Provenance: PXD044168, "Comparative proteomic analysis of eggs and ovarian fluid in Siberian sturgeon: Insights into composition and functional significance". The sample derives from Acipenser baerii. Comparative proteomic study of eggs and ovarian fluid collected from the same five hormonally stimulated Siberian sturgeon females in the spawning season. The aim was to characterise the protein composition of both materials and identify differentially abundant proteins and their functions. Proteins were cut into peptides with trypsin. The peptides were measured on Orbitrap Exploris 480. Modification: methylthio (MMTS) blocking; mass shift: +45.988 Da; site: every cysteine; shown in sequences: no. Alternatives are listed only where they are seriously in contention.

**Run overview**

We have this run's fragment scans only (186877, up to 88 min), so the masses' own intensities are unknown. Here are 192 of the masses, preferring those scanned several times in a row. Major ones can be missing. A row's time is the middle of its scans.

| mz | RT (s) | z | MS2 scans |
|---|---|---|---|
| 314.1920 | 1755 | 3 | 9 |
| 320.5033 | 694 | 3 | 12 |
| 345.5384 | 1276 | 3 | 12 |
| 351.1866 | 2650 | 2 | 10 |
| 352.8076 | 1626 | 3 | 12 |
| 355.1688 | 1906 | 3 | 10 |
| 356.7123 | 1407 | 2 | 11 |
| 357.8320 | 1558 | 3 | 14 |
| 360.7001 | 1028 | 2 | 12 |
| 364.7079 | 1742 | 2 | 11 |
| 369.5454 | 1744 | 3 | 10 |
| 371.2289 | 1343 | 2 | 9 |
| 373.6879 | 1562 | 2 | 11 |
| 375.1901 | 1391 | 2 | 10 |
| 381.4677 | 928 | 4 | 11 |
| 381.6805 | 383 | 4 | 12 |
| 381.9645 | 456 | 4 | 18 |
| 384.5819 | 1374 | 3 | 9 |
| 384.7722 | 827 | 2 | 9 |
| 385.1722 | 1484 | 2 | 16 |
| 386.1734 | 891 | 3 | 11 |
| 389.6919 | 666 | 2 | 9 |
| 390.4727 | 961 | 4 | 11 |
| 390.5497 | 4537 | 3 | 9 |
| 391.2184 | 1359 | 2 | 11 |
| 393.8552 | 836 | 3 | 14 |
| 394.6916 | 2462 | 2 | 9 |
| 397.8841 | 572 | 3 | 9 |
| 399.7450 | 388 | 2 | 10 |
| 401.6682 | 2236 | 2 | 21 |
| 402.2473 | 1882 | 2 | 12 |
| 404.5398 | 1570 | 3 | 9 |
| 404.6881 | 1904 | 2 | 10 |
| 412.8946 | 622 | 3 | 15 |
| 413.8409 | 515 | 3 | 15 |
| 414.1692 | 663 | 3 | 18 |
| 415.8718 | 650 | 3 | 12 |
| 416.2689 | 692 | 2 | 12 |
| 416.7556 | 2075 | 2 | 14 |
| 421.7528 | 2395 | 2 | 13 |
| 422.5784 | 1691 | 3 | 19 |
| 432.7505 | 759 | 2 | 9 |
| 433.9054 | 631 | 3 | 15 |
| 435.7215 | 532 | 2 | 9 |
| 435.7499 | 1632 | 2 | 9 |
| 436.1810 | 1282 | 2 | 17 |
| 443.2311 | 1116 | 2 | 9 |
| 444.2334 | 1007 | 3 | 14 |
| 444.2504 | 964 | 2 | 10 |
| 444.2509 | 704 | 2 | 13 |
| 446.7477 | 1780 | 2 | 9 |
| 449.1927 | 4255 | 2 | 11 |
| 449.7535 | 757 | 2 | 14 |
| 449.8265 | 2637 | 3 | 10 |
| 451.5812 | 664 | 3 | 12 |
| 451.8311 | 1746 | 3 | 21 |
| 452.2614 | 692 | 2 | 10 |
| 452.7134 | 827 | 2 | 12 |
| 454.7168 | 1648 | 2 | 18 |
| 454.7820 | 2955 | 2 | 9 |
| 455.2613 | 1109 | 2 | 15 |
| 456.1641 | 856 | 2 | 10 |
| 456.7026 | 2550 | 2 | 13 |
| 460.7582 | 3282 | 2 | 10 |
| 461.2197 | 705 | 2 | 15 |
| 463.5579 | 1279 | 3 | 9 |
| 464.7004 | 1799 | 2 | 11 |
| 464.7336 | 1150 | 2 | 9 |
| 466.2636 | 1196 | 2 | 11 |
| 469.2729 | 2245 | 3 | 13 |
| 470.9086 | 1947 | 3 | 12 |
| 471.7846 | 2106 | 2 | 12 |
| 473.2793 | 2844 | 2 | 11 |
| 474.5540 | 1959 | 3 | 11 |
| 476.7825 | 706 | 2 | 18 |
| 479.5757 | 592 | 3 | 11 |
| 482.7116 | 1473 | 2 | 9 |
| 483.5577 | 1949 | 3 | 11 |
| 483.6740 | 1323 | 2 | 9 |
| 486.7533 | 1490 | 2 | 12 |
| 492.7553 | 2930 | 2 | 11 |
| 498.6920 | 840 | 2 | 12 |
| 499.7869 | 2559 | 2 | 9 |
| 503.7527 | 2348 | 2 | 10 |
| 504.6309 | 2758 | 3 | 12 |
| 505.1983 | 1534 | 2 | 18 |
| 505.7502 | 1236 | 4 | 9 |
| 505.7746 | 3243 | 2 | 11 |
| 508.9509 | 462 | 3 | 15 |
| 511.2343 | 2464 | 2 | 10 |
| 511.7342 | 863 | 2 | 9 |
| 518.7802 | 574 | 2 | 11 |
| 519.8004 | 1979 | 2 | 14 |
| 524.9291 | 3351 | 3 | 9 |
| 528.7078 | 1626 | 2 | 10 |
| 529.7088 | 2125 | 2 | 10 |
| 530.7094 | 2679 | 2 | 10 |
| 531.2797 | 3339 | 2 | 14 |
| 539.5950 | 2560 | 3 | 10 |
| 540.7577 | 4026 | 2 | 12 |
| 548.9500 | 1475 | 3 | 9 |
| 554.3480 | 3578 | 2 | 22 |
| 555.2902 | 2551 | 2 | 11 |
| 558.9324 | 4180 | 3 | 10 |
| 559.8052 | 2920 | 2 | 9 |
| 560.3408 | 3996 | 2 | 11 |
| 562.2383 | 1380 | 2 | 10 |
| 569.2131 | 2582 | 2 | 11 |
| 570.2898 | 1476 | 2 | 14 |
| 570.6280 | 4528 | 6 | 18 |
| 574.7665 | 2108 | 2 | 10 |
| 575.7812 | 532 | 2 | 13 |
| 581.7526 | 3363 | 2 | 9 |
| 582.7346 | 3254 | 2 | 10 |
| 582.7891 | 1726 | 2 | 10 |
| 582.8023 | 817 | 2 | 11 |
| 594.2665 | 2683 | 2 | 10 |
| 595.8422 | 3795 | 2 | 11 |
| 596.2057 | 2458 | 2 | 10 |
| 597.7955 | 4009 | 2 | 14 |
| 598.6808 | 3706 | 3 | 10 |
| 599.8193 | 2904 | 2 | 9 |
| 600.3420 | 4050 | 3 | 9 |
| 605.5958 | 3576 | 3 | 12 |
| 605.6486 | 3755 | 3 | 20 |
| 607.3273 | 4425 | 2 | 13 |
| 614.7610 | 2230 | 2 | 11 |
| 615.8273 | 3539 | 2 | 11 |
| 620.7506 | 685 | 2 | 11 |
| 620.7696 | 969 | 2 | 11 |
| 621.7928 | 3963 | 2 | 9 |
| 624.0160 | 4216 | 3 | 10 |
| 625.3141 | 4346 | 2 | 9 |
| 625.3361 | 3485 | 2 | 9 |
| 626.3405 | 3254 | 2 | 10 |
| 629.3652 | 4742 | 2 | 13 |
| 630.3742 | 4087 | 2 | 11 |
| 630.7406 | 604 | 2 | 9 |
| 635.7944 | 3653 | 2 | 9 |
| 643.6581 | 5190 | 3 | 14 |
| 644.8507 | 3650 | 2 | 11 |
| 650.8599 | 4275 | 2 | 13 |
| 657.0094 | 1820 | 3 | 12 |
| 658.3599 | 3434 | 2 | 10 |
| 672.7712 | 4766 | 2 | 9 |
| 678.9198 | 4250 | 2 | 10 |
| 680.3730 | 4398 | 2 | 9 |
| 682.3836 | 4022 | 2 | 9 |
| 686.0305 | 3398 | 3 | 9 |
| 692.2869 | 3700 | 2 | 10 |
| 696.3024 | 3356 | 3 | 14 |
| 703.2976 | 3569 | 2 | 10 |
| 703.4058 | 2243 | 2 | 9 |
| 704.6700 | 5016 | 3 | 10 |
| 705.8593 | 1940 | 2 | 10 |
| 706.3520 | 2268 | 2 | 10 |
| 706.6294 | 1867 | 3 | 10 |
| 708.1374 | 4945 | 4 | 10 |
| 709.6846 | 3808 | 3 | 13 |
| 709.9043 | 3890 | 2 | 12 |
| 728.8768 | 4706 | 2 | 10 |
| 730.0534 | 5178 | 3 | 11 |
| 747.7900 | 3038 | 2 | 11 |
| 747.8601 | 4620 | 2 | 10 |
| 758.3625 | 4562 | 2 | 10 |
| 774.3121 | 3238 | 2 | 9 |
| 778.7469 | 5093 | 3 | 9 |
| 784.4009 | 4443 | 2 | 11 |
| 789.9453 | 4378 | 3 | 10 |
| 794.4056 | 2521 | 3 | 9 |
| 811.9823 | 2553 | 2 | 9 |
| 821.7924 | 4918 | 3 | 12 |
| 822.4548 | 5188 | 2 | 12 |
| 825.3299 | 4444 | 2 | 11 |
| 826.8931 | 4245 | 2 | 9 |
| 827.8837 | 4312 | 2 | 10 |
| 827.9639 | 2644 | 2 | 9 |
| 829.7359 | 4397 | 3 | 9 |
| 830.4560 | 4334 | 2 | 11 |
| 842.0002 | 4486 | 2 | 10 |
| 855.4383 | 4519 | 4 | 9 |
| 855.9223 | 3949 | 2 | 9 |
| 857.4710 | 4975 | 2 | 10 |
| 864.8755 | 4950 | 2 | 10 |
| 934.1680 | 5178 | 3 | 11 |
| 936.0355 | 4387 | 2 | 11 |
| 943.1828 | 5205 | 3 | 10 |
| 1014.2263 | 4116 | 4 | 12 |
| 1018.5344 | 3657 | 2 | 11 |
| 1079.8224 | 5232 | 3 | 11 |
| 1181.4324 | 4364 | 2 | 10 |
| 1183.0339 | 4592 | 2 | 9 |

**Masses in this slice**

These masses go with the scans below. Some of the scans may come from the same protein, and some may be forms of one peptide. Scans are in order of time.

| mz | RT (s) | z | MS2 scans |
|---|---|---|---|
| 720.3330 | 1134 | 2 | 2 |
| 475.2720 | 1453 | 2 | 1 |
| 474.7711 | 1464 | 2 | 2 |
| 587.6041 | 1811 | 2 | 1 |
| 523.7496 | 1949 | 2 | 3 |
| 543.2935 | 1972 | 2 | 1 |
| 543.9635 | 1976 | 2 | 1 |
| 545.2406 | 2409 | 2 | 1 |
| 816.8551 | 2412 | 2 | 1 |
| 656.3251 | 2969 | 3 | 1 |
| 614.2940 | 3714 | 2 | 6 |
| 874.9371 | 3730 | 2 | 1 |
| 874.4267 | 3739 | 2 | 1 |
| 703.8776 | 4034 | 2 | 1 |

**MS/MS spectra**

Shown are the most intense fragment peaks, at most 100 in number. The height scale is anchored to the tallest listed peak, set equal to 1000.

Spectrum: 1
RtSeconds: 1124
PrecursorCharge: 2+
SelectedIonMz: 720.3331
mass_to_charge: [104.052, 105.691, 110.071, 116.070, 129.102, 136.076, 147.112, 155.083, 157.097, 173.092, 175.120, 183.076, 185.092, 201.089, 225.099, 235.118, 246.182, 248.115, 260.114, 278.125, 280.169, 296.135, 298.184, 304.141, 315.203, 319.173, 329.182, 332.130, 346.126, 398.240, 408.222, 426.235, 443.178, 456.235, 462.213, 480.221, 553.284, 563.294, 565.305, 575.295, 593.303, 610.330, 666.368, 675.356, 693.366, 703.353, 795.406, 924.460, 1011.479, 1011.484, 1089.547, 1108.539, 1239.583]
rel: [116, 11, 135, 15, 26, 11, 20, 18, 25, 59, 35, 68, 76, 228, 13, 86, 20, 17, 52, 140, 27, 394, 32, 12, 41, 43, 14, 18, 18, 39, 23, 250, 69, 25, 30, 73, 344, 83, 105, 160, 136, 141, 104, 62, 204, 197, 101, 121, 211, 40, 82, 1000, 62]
Sequence: EAMPSEELPHGSR 0.99
Explained peaks: y1 (175.120), y3 (319.173), y4 (456.235), y5 (553.284), y6 (666.368), y7 (795.406), y8 (924.460), y9 (1011.484), y10 (1108.539), y11 (1239.583), b2 (201.089), b3 (332.130), b2-H2O (183.076), a2 (173.092), internal PS-CO (157.097), internal PS (185.092), internal PH (235.118), internal SEE (346.126), internal PSEE (443.178), imm. M (104.052), imm. H (110.071)

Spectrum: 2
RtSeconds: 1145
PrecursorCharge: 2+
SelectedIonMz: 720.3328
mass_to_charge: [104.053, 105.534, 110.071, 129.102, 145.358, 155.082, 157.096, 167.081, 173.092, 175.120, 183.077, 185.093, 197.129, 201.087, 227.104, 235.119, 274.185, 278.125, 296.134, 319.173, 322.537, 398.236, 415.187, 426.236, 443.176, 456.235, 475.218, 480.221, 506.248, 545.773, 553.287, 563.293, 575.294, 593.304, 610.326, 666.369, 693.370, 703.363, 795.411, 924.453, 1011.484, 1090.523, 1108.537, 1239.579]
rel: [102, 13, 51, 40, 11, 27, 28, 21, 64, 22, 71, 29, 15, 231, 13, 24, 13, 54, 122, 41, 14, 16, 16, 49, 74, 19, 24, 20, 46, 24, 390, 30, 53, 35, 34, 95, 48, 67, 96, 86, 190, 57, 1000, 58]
Same precursor as scan 1 and at about the same time. Shared peaks include that scan's y4, y5, y6, y7, y8, y9, y10 and y11.
Sequence: EAMPSEELPHGSR 0.99
Explained peaks: y1 (175.120), y3 (319.173), y4 (456.235), y5 (553.287), y6 (666.369), y7 (795.411), y8 (924.453), y9 (1011.484), y9++ (506.248), y10 (1108.537), y11 (1239.579), b2 (201.087), y10-H2O (1090.523), y10-H2O++ (545.773), b2-H2O (183.077), a2 (173.092), internal PS-CO (157.096), internal PS-H2O (167.081), internal PS (185.093), internal PH (235.119), internal PSEE (443.176), imm. M (104.053), imm. H (110.071)

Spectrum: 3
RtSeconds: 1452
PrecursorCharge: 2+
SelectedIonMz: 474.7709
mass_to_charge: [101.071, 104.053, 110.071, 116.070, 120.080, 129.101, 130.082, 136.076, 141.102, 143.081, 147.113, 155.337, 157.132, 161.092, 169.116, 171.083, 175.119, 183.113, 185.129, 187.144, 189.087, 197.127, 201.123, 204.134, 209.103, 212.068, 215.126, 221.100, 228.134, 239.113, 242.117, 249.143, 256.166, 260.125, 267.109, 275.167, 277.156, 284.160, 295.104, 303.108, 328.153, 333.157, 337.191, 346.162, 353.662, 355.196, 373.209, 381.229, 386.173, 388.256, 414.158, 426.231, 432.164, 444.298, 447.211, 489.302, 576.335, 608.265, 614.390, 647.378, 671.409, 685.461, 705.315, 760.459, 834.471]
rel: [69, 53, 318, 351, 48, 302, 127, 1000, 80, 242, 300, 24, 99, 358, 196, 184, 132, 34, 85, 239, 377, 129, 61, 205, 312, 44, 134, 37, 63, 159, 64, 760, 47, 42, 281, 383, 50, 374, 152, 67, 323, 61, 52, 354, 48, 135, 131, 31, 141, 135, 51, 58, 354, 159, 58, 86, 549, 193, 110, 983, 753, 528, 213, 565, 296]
Sequence: STLASTIAGK 0.99
Explained peaks: y1 (147.113), y2 (204.134), y3 (275.167), y4 (388.256), y5 (489.302), y6 (576.335), y7 (647.378), y8 (760.459), b2 (189.087), b4 (373.209), y1-H2O (129.101), b3-H2O (284.160), b4-H2O (355.196), a2 (161.092), internal AST (260.125)

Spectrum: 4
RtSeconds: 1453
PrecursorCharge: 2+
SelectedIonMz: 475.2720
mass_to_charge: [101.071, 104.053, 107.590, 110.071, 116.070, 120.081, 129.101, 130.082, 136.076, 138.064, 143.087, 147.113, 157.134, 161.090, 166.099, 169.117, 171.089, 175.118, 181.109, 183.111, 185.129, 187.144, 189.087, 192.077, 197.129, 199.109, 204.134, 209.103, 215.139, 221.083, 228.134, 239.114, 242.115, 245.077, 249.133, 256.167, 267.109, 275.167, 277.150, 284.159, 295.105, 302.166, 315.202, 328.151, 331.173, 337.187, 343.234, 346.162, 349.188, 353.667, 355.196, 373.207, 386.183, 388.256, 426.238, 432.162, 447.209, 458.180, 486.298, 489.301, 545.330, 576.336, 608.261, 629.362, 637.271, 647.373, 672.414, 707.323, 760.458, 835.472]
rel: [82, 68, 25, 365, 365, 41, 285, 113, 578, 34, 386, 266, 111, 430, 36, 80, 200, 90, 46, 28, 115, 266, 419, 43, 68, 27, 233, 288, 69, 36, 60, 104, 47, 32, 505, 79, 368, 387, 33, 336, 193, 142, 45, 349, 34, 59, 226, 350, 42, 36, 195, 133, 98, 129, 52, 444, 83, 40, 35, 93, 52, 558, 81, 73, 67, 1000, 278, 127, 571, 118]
Sequence: STLASTIAGK selected as M+1 0.99
Explained peaks: y1 (147.113), y2 (204.134), y3 (275.167), y4 (388.256), y5 (489.301), y6 (576.336), y7 (647.373), y8 (760.458), b2 (189.087), b3 (302.166), b4 (373.207), y1-H2O (129.101), y7-H2O (629.362), b3-H2O (284.159), b4-H2O (355.196), a2 (161.090)

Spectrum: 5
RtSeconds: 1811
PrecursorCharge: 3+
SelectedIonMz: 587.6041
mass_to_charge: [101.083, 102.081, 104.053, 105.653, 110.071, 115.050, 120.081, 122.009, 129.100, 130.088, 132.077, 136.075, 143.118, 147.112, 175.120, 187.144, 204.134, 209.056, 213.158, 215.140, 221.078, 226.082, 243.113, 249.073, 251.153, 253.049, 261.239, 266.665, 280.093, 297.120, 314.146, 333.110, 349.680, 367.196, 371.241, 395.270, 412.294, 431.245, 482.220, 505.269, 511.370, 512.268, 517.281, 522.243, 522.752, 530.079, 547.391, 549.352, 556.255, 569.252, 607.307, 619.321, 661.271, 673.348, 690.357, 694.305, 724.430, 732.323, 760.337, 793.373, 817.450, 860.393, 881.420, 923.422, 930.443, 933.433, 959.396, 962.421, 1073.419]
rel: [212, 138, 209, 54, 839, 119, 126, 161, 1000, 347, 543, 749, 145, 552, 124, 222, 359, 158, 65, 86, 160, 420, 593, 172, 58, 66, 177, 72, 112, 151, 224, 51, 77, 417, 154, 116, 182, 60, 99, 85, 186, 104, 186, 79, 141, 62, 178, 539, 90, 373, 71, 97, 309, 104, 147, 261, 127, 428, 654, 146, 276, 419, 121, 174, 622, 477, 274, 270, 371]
Sequence: KGILHCTTEYSDYGK 0.99
Explained peaks: y1 (147.112), y2 (204.134), y3 (367.196), y4 (482.220), y5 (569.252), y6 (732.323), y8 (962.421), b4 (412.294), b5 (549.352), b6++ (349.680), y1-NH3 (130.088), b4-NH3 (395.270), b5-NH3++ (266.665), imm. H (110.071), imm. Y (136.075)

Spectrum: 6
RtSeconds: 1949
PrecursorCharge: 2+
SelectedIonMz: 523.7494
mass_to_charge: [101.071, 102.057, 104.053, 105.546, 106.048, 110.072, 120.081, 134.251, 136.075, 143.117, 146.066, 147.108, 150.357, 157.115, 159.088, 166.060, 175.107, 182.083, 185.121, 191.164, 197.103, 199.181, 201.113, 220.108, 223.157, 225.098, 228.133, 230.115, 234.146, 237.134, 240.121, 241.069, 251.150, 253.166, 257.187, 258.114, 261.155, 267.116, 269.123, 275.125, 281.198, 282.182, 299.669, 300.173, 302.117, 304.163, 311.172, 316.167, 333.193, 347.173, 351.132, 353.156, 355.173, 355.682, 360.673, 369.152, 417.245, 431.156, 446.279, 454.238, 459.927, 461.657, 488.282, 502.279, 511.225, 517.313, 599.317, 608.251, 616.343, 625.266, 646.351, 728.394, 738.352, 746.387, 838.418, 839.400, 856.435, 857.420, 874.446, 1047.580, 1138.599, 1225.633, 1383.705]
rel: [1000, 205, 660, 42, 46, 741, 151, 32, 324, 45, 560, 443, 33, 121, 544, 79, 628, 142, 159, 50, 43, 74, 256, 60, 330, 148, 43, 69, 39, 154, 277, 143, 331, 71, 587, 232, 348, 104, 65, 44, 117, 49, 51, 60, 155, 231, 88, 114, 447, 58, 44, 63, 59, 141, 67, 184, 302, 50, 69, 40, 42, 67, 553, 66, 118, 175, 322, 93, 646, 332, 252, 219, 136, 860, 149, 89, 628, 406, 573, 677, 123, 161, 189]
Sequence: (ac)-MQEQALER 0.99
Explained peaks: y2 (304.163), y3 (417.245), y4 (488.282), y5 (616.343), b2 (302.117), b3 (431.156), y5-NH3 (599.317), y5-H2O++ (299.669), a1 (146.066), imm. Q (101.071), imm. M (104.053)

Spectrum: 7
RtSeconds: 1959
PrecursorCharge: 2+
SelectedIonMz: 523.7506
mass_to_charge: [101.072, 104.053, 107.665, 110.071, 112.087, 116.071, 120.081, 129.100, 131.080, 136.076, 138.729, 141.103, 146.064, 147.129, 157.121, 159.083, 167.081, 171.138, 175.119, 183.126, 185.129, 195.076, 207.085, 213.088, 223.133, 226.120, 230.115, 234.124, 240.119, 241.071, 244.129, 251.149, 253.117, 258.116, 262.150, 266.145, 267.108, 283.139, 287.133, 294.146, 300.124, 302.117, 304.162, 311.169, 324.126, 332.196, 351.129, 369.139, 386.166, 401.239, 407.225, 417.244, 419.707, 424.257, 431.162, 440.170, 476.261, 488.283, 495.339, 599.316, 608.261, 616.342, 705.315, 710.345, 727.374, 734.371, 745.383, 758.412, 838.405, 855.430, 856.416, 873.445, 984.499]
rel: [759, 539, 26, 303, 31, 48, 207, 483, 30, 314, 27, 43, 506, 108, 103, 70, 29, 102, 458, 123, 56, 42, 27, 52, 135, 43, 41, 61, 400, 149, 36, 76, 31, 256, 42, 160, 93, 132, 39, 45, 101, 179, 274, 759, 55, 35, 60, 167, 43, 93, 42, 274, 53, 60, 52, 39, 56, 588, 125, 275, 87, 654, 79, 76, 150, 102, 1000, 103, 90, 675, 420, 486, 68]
Same precursor as scan 6 and at about the same time. The peaks in common include scan 6's b2, b3, y2, y3, y4 and y5.
Sequence: (ac)-MQEQALER 0.99
Explained peaks: y1 (175.119), y2 (304.162), y3 (417.244), y4 (488.283), y5 (616.342), y6 (745.383), y7 (873.445), b2 (302.117), b3 (431.162), y2-NH3 (287.133), y5-NH3 (599.316), y6-H2O (727.374), y7-H2O (855.430), y7-NH3 (856.416), a1 (146.064), internal AL (185.129), internal QEQ (386.166), imm. Q (101.072), imm. M (104.053), imm. R-NH3 (112.087)

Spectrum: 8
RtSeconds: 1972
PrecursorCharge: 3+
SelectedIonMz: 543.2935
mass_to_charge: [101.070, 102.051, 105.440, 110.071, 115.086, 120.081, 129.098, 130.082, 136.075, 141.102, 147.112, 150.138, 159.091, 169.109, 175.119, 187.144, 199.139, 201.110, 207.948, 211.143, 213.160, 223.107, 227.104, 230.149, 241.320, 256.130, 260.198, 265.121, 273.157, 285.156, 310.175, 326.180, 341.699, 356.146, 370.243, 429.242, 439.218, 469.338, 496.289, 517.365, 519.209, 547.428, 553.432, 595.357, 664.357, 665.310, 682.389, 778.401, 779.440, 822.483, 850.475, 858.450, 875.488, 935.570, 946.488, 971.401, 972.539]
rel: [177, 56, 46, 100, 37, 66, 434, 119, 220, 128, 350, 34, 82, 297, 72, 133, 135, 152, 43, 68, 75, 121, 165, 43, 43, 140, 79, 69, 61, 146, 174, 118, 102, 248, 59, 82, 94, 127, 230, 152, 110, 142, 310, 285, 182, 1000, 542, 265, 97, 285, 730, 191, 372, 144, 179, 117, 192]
Sequence: IRPEVSPALPEEYK 0.99
Explained peaks: y1 (147.112), y2 (310.175), y3 (439.218), y5 (665.310), y6 (778.401), y8 (946.488), b4 (496.289), b5 (595.357), b6 (682.389), b6++ (341.699), b7 (779.440), b8 (850.475), b3-H2O++ (175.119), a8 (822.483), internal LP (211.143), internal PE (227.104), internal SPA (256.130), internal PEE (356.146), internal PEEY (519.209), imm. Y (136.075)

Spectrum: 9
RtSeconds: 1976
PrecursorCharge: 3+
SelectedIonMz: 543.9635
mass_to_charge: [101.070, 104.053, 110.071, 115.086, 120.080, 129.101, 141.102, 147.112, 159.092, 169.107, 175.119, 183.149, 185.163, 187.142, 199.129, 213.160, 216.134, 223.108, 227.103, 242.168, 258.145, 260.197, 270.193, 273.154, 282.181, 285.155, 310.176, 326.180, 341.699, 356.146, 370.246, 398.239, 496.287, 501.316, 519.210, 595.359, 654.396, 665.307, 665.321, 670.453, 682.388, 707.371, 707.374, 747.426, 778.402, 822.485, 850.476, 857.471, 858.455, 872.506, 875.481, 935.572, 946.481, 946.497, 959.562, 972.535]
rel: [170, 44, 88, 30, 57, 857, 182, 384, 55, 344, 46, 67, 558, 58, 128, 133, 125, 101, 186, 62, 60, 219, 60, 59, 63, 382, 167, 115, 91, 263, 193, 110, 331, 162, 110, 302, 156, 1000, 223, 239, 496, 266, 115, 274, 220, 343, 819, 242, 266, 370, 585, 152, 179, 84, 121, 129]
Sequence: IRPEVSPALPEEYK selected as M+2 0.99
Explained peaks: y1 (147.112), y2 (310.176), y5 (665.307), y6 (778.402), y8 (946.481), b2 (270.193), b4 (496.287), b5 (595.359), b6 (682.388), b6++ (341.699), b8 (850.476), y1-H2O (129.101), b3-H2O++ (175.119), a6 (654.396), a8 (822.485), internal PAL (282.181), internal PEE (356.146), internal PEEY (519.210)

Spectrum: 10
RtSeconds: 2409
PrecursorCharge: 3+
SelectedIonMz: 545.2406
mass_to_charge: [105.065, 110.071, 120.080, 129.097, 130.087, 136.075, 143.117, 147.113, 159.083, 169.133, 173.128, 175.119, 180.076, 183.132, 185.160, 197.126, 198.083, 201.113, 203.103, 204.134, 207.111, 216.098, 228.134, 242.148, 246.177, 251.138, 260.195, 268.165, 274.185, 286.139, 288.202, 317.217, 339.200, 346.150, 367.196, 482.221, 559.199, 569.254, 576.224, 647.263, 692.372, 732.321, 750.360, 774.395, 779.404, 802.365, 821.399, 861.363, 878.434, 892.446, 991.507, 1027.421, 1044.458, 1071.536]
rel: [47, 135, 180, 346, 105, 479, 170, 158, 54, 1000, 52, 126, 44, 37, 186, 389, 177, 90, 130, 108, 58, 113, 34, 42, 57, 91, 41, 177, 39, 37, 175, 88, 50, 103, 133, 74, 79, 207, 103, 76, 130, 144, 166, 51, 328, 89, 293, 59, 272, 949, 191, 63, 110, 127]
Sequence: GILHCTTEYSDYGK selected as M+1 0.98
Explained peaks: y1 (147.113), y2 (204.134), y3 (367.196), y4 (482.221), y5 (569.254), y6 (732.321), y7 (861.363), y1-NH3 (130.087), a2 (143.117), imm. H (110.071), imm. Y (136.075)

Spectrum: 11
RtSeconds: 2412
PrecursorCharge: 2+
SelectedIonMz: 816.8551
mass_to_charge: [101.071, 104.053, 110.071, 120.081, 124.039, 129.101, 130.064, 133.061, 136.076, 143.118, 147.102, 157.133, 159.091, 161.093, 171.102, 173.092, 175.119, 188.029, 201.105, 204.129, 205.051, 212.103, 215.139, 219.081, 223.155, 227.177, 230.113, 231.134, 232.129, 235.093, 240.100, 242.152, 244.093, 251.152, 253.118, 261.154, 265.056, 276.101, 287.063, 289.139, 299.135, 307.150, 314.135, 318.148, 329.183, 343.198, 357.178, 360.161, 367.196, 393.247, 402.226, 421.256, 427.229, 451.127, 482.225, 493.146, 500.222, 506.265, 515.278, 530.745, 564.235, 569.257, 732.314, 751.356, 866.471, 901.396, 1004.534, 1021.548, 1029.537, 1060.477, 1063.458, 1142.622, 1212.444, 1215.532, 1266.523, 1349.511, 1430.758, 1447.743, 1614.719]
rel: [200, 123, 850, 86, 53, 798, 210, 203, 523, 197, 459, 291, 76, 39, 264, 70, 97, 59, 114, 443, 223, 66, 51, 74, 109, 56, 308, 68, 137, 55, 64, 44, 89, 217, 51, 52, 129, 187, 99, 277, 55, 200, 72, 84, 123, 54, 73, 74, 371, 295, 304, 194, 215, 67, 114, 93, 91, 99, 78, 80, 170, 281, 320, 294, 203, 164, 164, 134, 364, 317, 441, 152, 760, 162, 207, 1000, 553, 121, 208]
Against scan 5, this peptide measures about 128.09 Da lighter. Recurring here: that scan's y3, y4, y5 and y6. Shifted by that mass: that scan's b5 to 421.256 (b4 here).
Sequence: GILHCTTEYSDYGK 0.99
Explained peaks: y3 (367.196), y4 (482.225), y5 (569.257), y6 (732.314), y9 (1063.458), y10 (1212.444), y11 (1349.511), b4 (421.256), b8 (901.396), b11 (1266.523), y1-H2O (129.101), a2 (143.118), imm. H (110.071), imm. Y (136.076)

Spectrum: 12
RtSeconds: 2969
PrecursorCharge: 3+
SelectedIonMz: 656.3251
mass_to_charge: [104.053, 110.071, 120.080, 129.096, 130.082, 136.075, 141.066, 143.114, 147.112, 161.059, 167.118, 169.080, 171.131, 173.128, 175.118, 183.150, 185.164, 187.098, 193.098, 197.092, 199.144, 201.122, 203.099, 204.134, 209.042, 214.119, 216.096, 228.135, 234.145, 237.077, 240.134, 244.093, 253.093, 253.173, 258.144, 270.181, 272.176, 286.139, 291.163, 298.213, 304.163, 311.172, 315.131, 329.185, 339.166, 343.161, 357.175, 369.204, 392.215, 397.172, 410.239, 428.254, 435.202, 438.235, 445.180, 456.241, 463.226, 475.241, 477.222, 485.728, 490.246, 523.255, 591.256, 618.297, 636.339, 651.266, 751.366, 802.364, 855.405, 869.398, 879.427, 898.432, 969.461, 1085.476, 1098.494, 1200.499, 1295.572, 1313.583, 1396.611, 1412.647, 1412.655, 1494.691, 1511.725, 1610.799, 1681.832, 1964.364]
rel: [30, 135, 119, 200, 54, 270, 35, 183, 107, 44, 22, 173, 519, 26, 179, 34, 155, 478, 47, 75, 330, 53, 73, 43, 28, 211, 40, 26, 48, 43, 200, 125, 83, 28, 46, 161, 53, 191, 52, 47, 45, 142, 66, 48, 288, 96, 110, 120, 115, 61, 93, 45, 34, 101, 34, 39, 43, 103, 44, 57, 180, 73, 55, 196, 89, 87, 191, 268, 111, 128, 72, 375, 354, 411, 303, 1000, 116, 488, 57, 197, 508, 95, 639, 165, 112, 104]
Sequence: EGVAVVVIDDTNHQWER 0.99
Explained peaks: y1 (175.118), y2 (304.163), y3 (490.246), y4 (618.297), y6 (869.398), y6++ (435.202), y7++ (485.728), y8 (1085.476), y9 (1200.499), y10 (1313.583), y11 (1412.655), y12 (1511.725), y13 (1610.799), y14 (1681.832), b3 (286.139), b4 (357.175), b5 (456.241), y7-NH3++ (477.222), y10-H2O (1295.572), y12-NH3 (1494.691), b4-H2O (339.166), b5-H2O (438.235), a3 (258.144), internal VV (199.144), internal TN (216.096), internal GVA (228.135), internal VAV (270.181), internal VVV (298.213), imm. H (110.071)
Probably mixed in: VNEAFDLMTSGK (2+, m/z 656.32): y1 (147.112), y2 (204.134), b2 (214.119), y3 (291.163), b3 (343.161), y4 (392.215), y5 (523.255), y6 (636.339), y7 (751.366), y8 (898.432)

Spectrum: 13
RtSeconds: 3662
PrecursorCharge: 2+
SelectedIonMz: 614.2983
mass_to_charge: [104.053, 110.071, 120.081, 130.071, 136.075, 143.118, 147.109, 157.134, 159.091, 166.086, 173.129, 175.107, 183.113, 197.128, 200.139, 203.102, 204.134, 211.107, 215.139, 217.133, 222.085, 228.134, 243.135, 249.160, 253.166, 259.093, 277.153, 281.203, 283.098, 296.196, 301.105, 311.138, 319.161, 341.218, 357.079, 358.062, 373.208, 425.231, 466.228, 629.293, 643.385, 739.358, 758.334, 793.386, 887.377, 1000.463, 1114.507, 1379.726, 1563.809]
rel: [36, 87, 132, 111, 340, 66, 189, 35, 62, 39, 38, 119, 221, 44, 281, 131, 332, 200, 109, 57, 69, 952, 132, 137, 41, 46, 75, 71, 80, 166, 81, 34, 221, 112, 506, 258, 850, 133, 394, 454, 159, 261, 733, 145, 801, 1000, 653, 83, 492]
Sequence: INLEEYFDGK 0.99
Explained peaks: y2 (204.134), y3 (319.161), y4 (466.228), y5 (629.293), y6 (758.334), y7 (887.377), y8 (1000.463), y9 (1114.507), b2 (228.134), b3 (341.218), b2-NH3 (211.107), a2 (200.139), internal LE-CO (215.139), internal LE (243.135), internal EE (259.093), internal YF (311.138), imm. F (120.081), imm. Y (136.075)

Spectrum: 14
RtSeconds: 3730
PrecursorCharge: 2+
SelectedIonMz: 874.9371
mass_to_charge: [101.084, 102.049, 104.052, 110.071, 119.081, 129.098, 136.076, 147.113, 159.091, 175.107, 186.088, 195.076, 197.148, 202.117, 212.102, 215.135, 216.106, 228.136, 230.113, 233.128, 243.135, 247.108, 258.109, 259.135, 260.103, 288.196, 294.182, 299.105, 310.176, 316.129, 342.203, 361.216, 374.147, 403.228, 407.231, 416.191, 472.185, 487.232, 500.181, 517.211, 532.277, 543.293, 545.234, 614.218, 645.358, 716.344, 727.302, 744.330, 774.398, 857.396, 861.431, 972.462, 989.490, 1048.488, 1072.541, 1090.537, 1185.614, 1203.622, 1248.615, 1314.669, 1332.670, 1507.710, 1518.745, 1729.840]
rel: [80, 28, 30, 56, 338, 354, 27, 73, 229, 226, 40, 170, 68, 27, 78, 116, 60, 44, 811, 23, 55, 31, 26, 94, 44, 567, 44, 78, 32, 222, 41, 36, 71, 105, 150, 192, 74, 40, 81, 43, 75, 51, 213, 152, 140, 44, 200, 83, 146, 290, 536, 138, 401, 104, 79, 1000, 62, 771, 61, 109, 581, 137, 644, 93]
Sequence: TQWELTQSELEDLR selected as M+1 0.90
Explained peaks: y3 (403.228), y4 (532.277), y5 (645.358), y6 (774.398), y7 (861.431), y8 (989.490), y9 (1090.537), y10 (1203.622), y11 (1332.670), y12 (1518.745), b2 (230.113), b3 (416.191), b4 (545.234), y8-NH3 (972.462), y10-H2O (1185.614), b2-H2O (212.102), a2 (202.117), internal EL (243.135), internal WE (316.129), imm. W (159.091)

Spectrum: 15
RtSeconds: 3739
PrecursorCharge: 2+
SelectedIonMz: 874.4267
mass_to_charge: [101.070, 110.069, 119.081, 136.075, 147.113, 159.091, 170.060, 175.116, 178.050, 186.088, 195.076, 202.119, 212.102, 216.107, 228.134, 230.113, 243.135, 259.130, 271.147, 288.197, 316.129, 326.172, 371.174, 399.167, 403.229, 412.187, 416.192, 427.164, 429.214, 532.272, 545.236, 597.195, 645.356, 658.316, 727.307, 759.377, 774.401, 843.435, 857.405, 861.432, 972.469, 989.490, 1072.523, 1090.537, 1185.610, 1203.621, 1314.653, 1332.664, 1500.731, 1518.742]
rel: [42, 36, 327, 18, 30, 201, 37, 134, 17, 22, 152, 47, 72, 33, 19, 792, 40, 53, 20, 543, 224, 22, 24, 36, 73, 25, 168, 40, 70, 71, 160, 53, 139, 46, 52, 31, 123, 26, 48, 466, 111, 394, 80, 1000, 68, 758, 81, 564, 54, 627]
Sequence: TQWELTQSELEDLR 0.99
Explained peaks: y3 (403.229), y4 (532.272), y5 (645.356), y6 (774.401), y7 (861.432), y8 (989.490), y9 (1090.537), y10 (1203.621), y11 (1332.664), y12 (1518.742), b2 (230.113), b3 (416.192), b4 (545.236), b5 (658.316), y8-NH3 (972.469), y9-H2O (1072.523), y10-H2O (1185.610), y11-H2O (1314.653), y12-H2O (1500.731), b2-H2O (212.102), b3-NH3 (399.167), a2 (202.119), internal EL (243.135), internal WE (316.129), internal WEL (429.214), imm. Q (101.070), imm. W (159.091)

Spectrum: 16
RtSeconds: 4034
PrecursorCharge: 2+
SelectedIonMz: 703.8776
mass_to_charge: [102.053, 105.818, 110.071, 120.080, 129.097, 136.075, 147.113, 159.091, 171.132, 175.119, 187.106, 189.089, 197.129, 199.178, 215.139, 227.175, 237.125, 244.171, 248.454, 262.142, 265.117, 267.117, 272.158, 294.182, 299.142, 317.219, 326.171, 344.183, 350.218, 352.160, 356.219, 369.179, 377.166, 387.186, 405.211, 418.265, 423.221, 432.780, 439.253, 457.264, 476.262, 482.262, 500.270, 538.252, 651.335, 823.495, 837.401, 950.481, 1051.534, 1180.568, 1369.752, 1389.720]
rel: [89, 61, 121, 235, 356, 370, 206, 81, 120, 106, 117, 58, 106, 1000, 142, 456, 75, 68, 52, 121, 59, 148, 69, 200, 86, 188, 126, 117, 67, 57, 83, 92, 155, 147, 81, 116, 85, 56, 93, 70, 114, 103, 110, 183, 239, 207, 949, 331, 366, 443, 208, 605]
Sequence: LLETLGELDEFK 0.99
Explained peaks: y1 (147.113), y2 (294.182), y3 (423.221), y4 (538.252), y5 (651.335), y7 (837.401), y8 (950.481), y9 (1051.534), y10 (1180.568), b2 (227.175), b3 (356.219), b4 (457.264), y3-H2O (405.211), b4-H2O (439.253), a2 (199.178), internal TL-H2O (197.129), internal TL (215.139), internal LET-H2O (326.171), internal LET (344.183), imm. F (120.080)

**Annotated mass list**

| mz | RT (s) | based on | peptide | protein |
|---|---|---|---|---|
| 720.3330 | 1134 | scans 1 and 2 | EAMPSEELPHGSR | a variant or close relative of CNP |
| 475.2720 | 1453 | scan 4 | STLASTIAGK selected as M+1 | CNP |
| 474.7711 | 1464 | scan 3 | STLASTIAGK | CNP |
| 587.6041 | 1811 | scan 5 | KGILHCTTEYSDYGK | a variant or close relative of CNP |
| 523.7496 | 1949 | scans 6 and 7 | (ac)-MQEQALER | CNP |
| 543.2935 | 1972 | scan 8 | IRPEVSPALPEEYK | a variant or close relative of CNP |
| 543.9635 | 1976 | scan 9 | IRPEVSPALPEEYK selected as M+2 | a variant or close relative of CNP |
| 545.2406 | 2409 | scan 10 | GILHCTTEYSDYGK selected as M+1 | a variant or close relative of CNP |
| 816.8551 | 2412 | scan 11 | GILHCTTEYSDYGK | a variant or close relative of CNP |
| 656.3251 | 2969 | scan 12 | EGVAVVVIDDTNHQWER | a variant or close relative of CNP |
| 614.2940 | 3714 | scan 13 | INLEEYFDGK | CNP |
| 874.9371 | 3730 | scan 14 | TQWELTQSELEDLR selected as M+1 | CNP |
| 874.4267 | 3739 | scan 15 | TQWELTQSELEDLR | CNP |
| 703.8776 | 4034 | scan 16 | LLETLGELDEFK | CNP |

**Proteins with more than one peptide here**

- Scans 1, 2, 3, 4, 5, 6, 7, 8, 9, 10, 11, 12, 13, 14, 15 and 16: 10 peptides of 2',3'-cyclic-nucleotide 3'-phosphodiesterase (CNP, A0AAD8CW45, Acipenser oxyrinchus) or of its close relatives.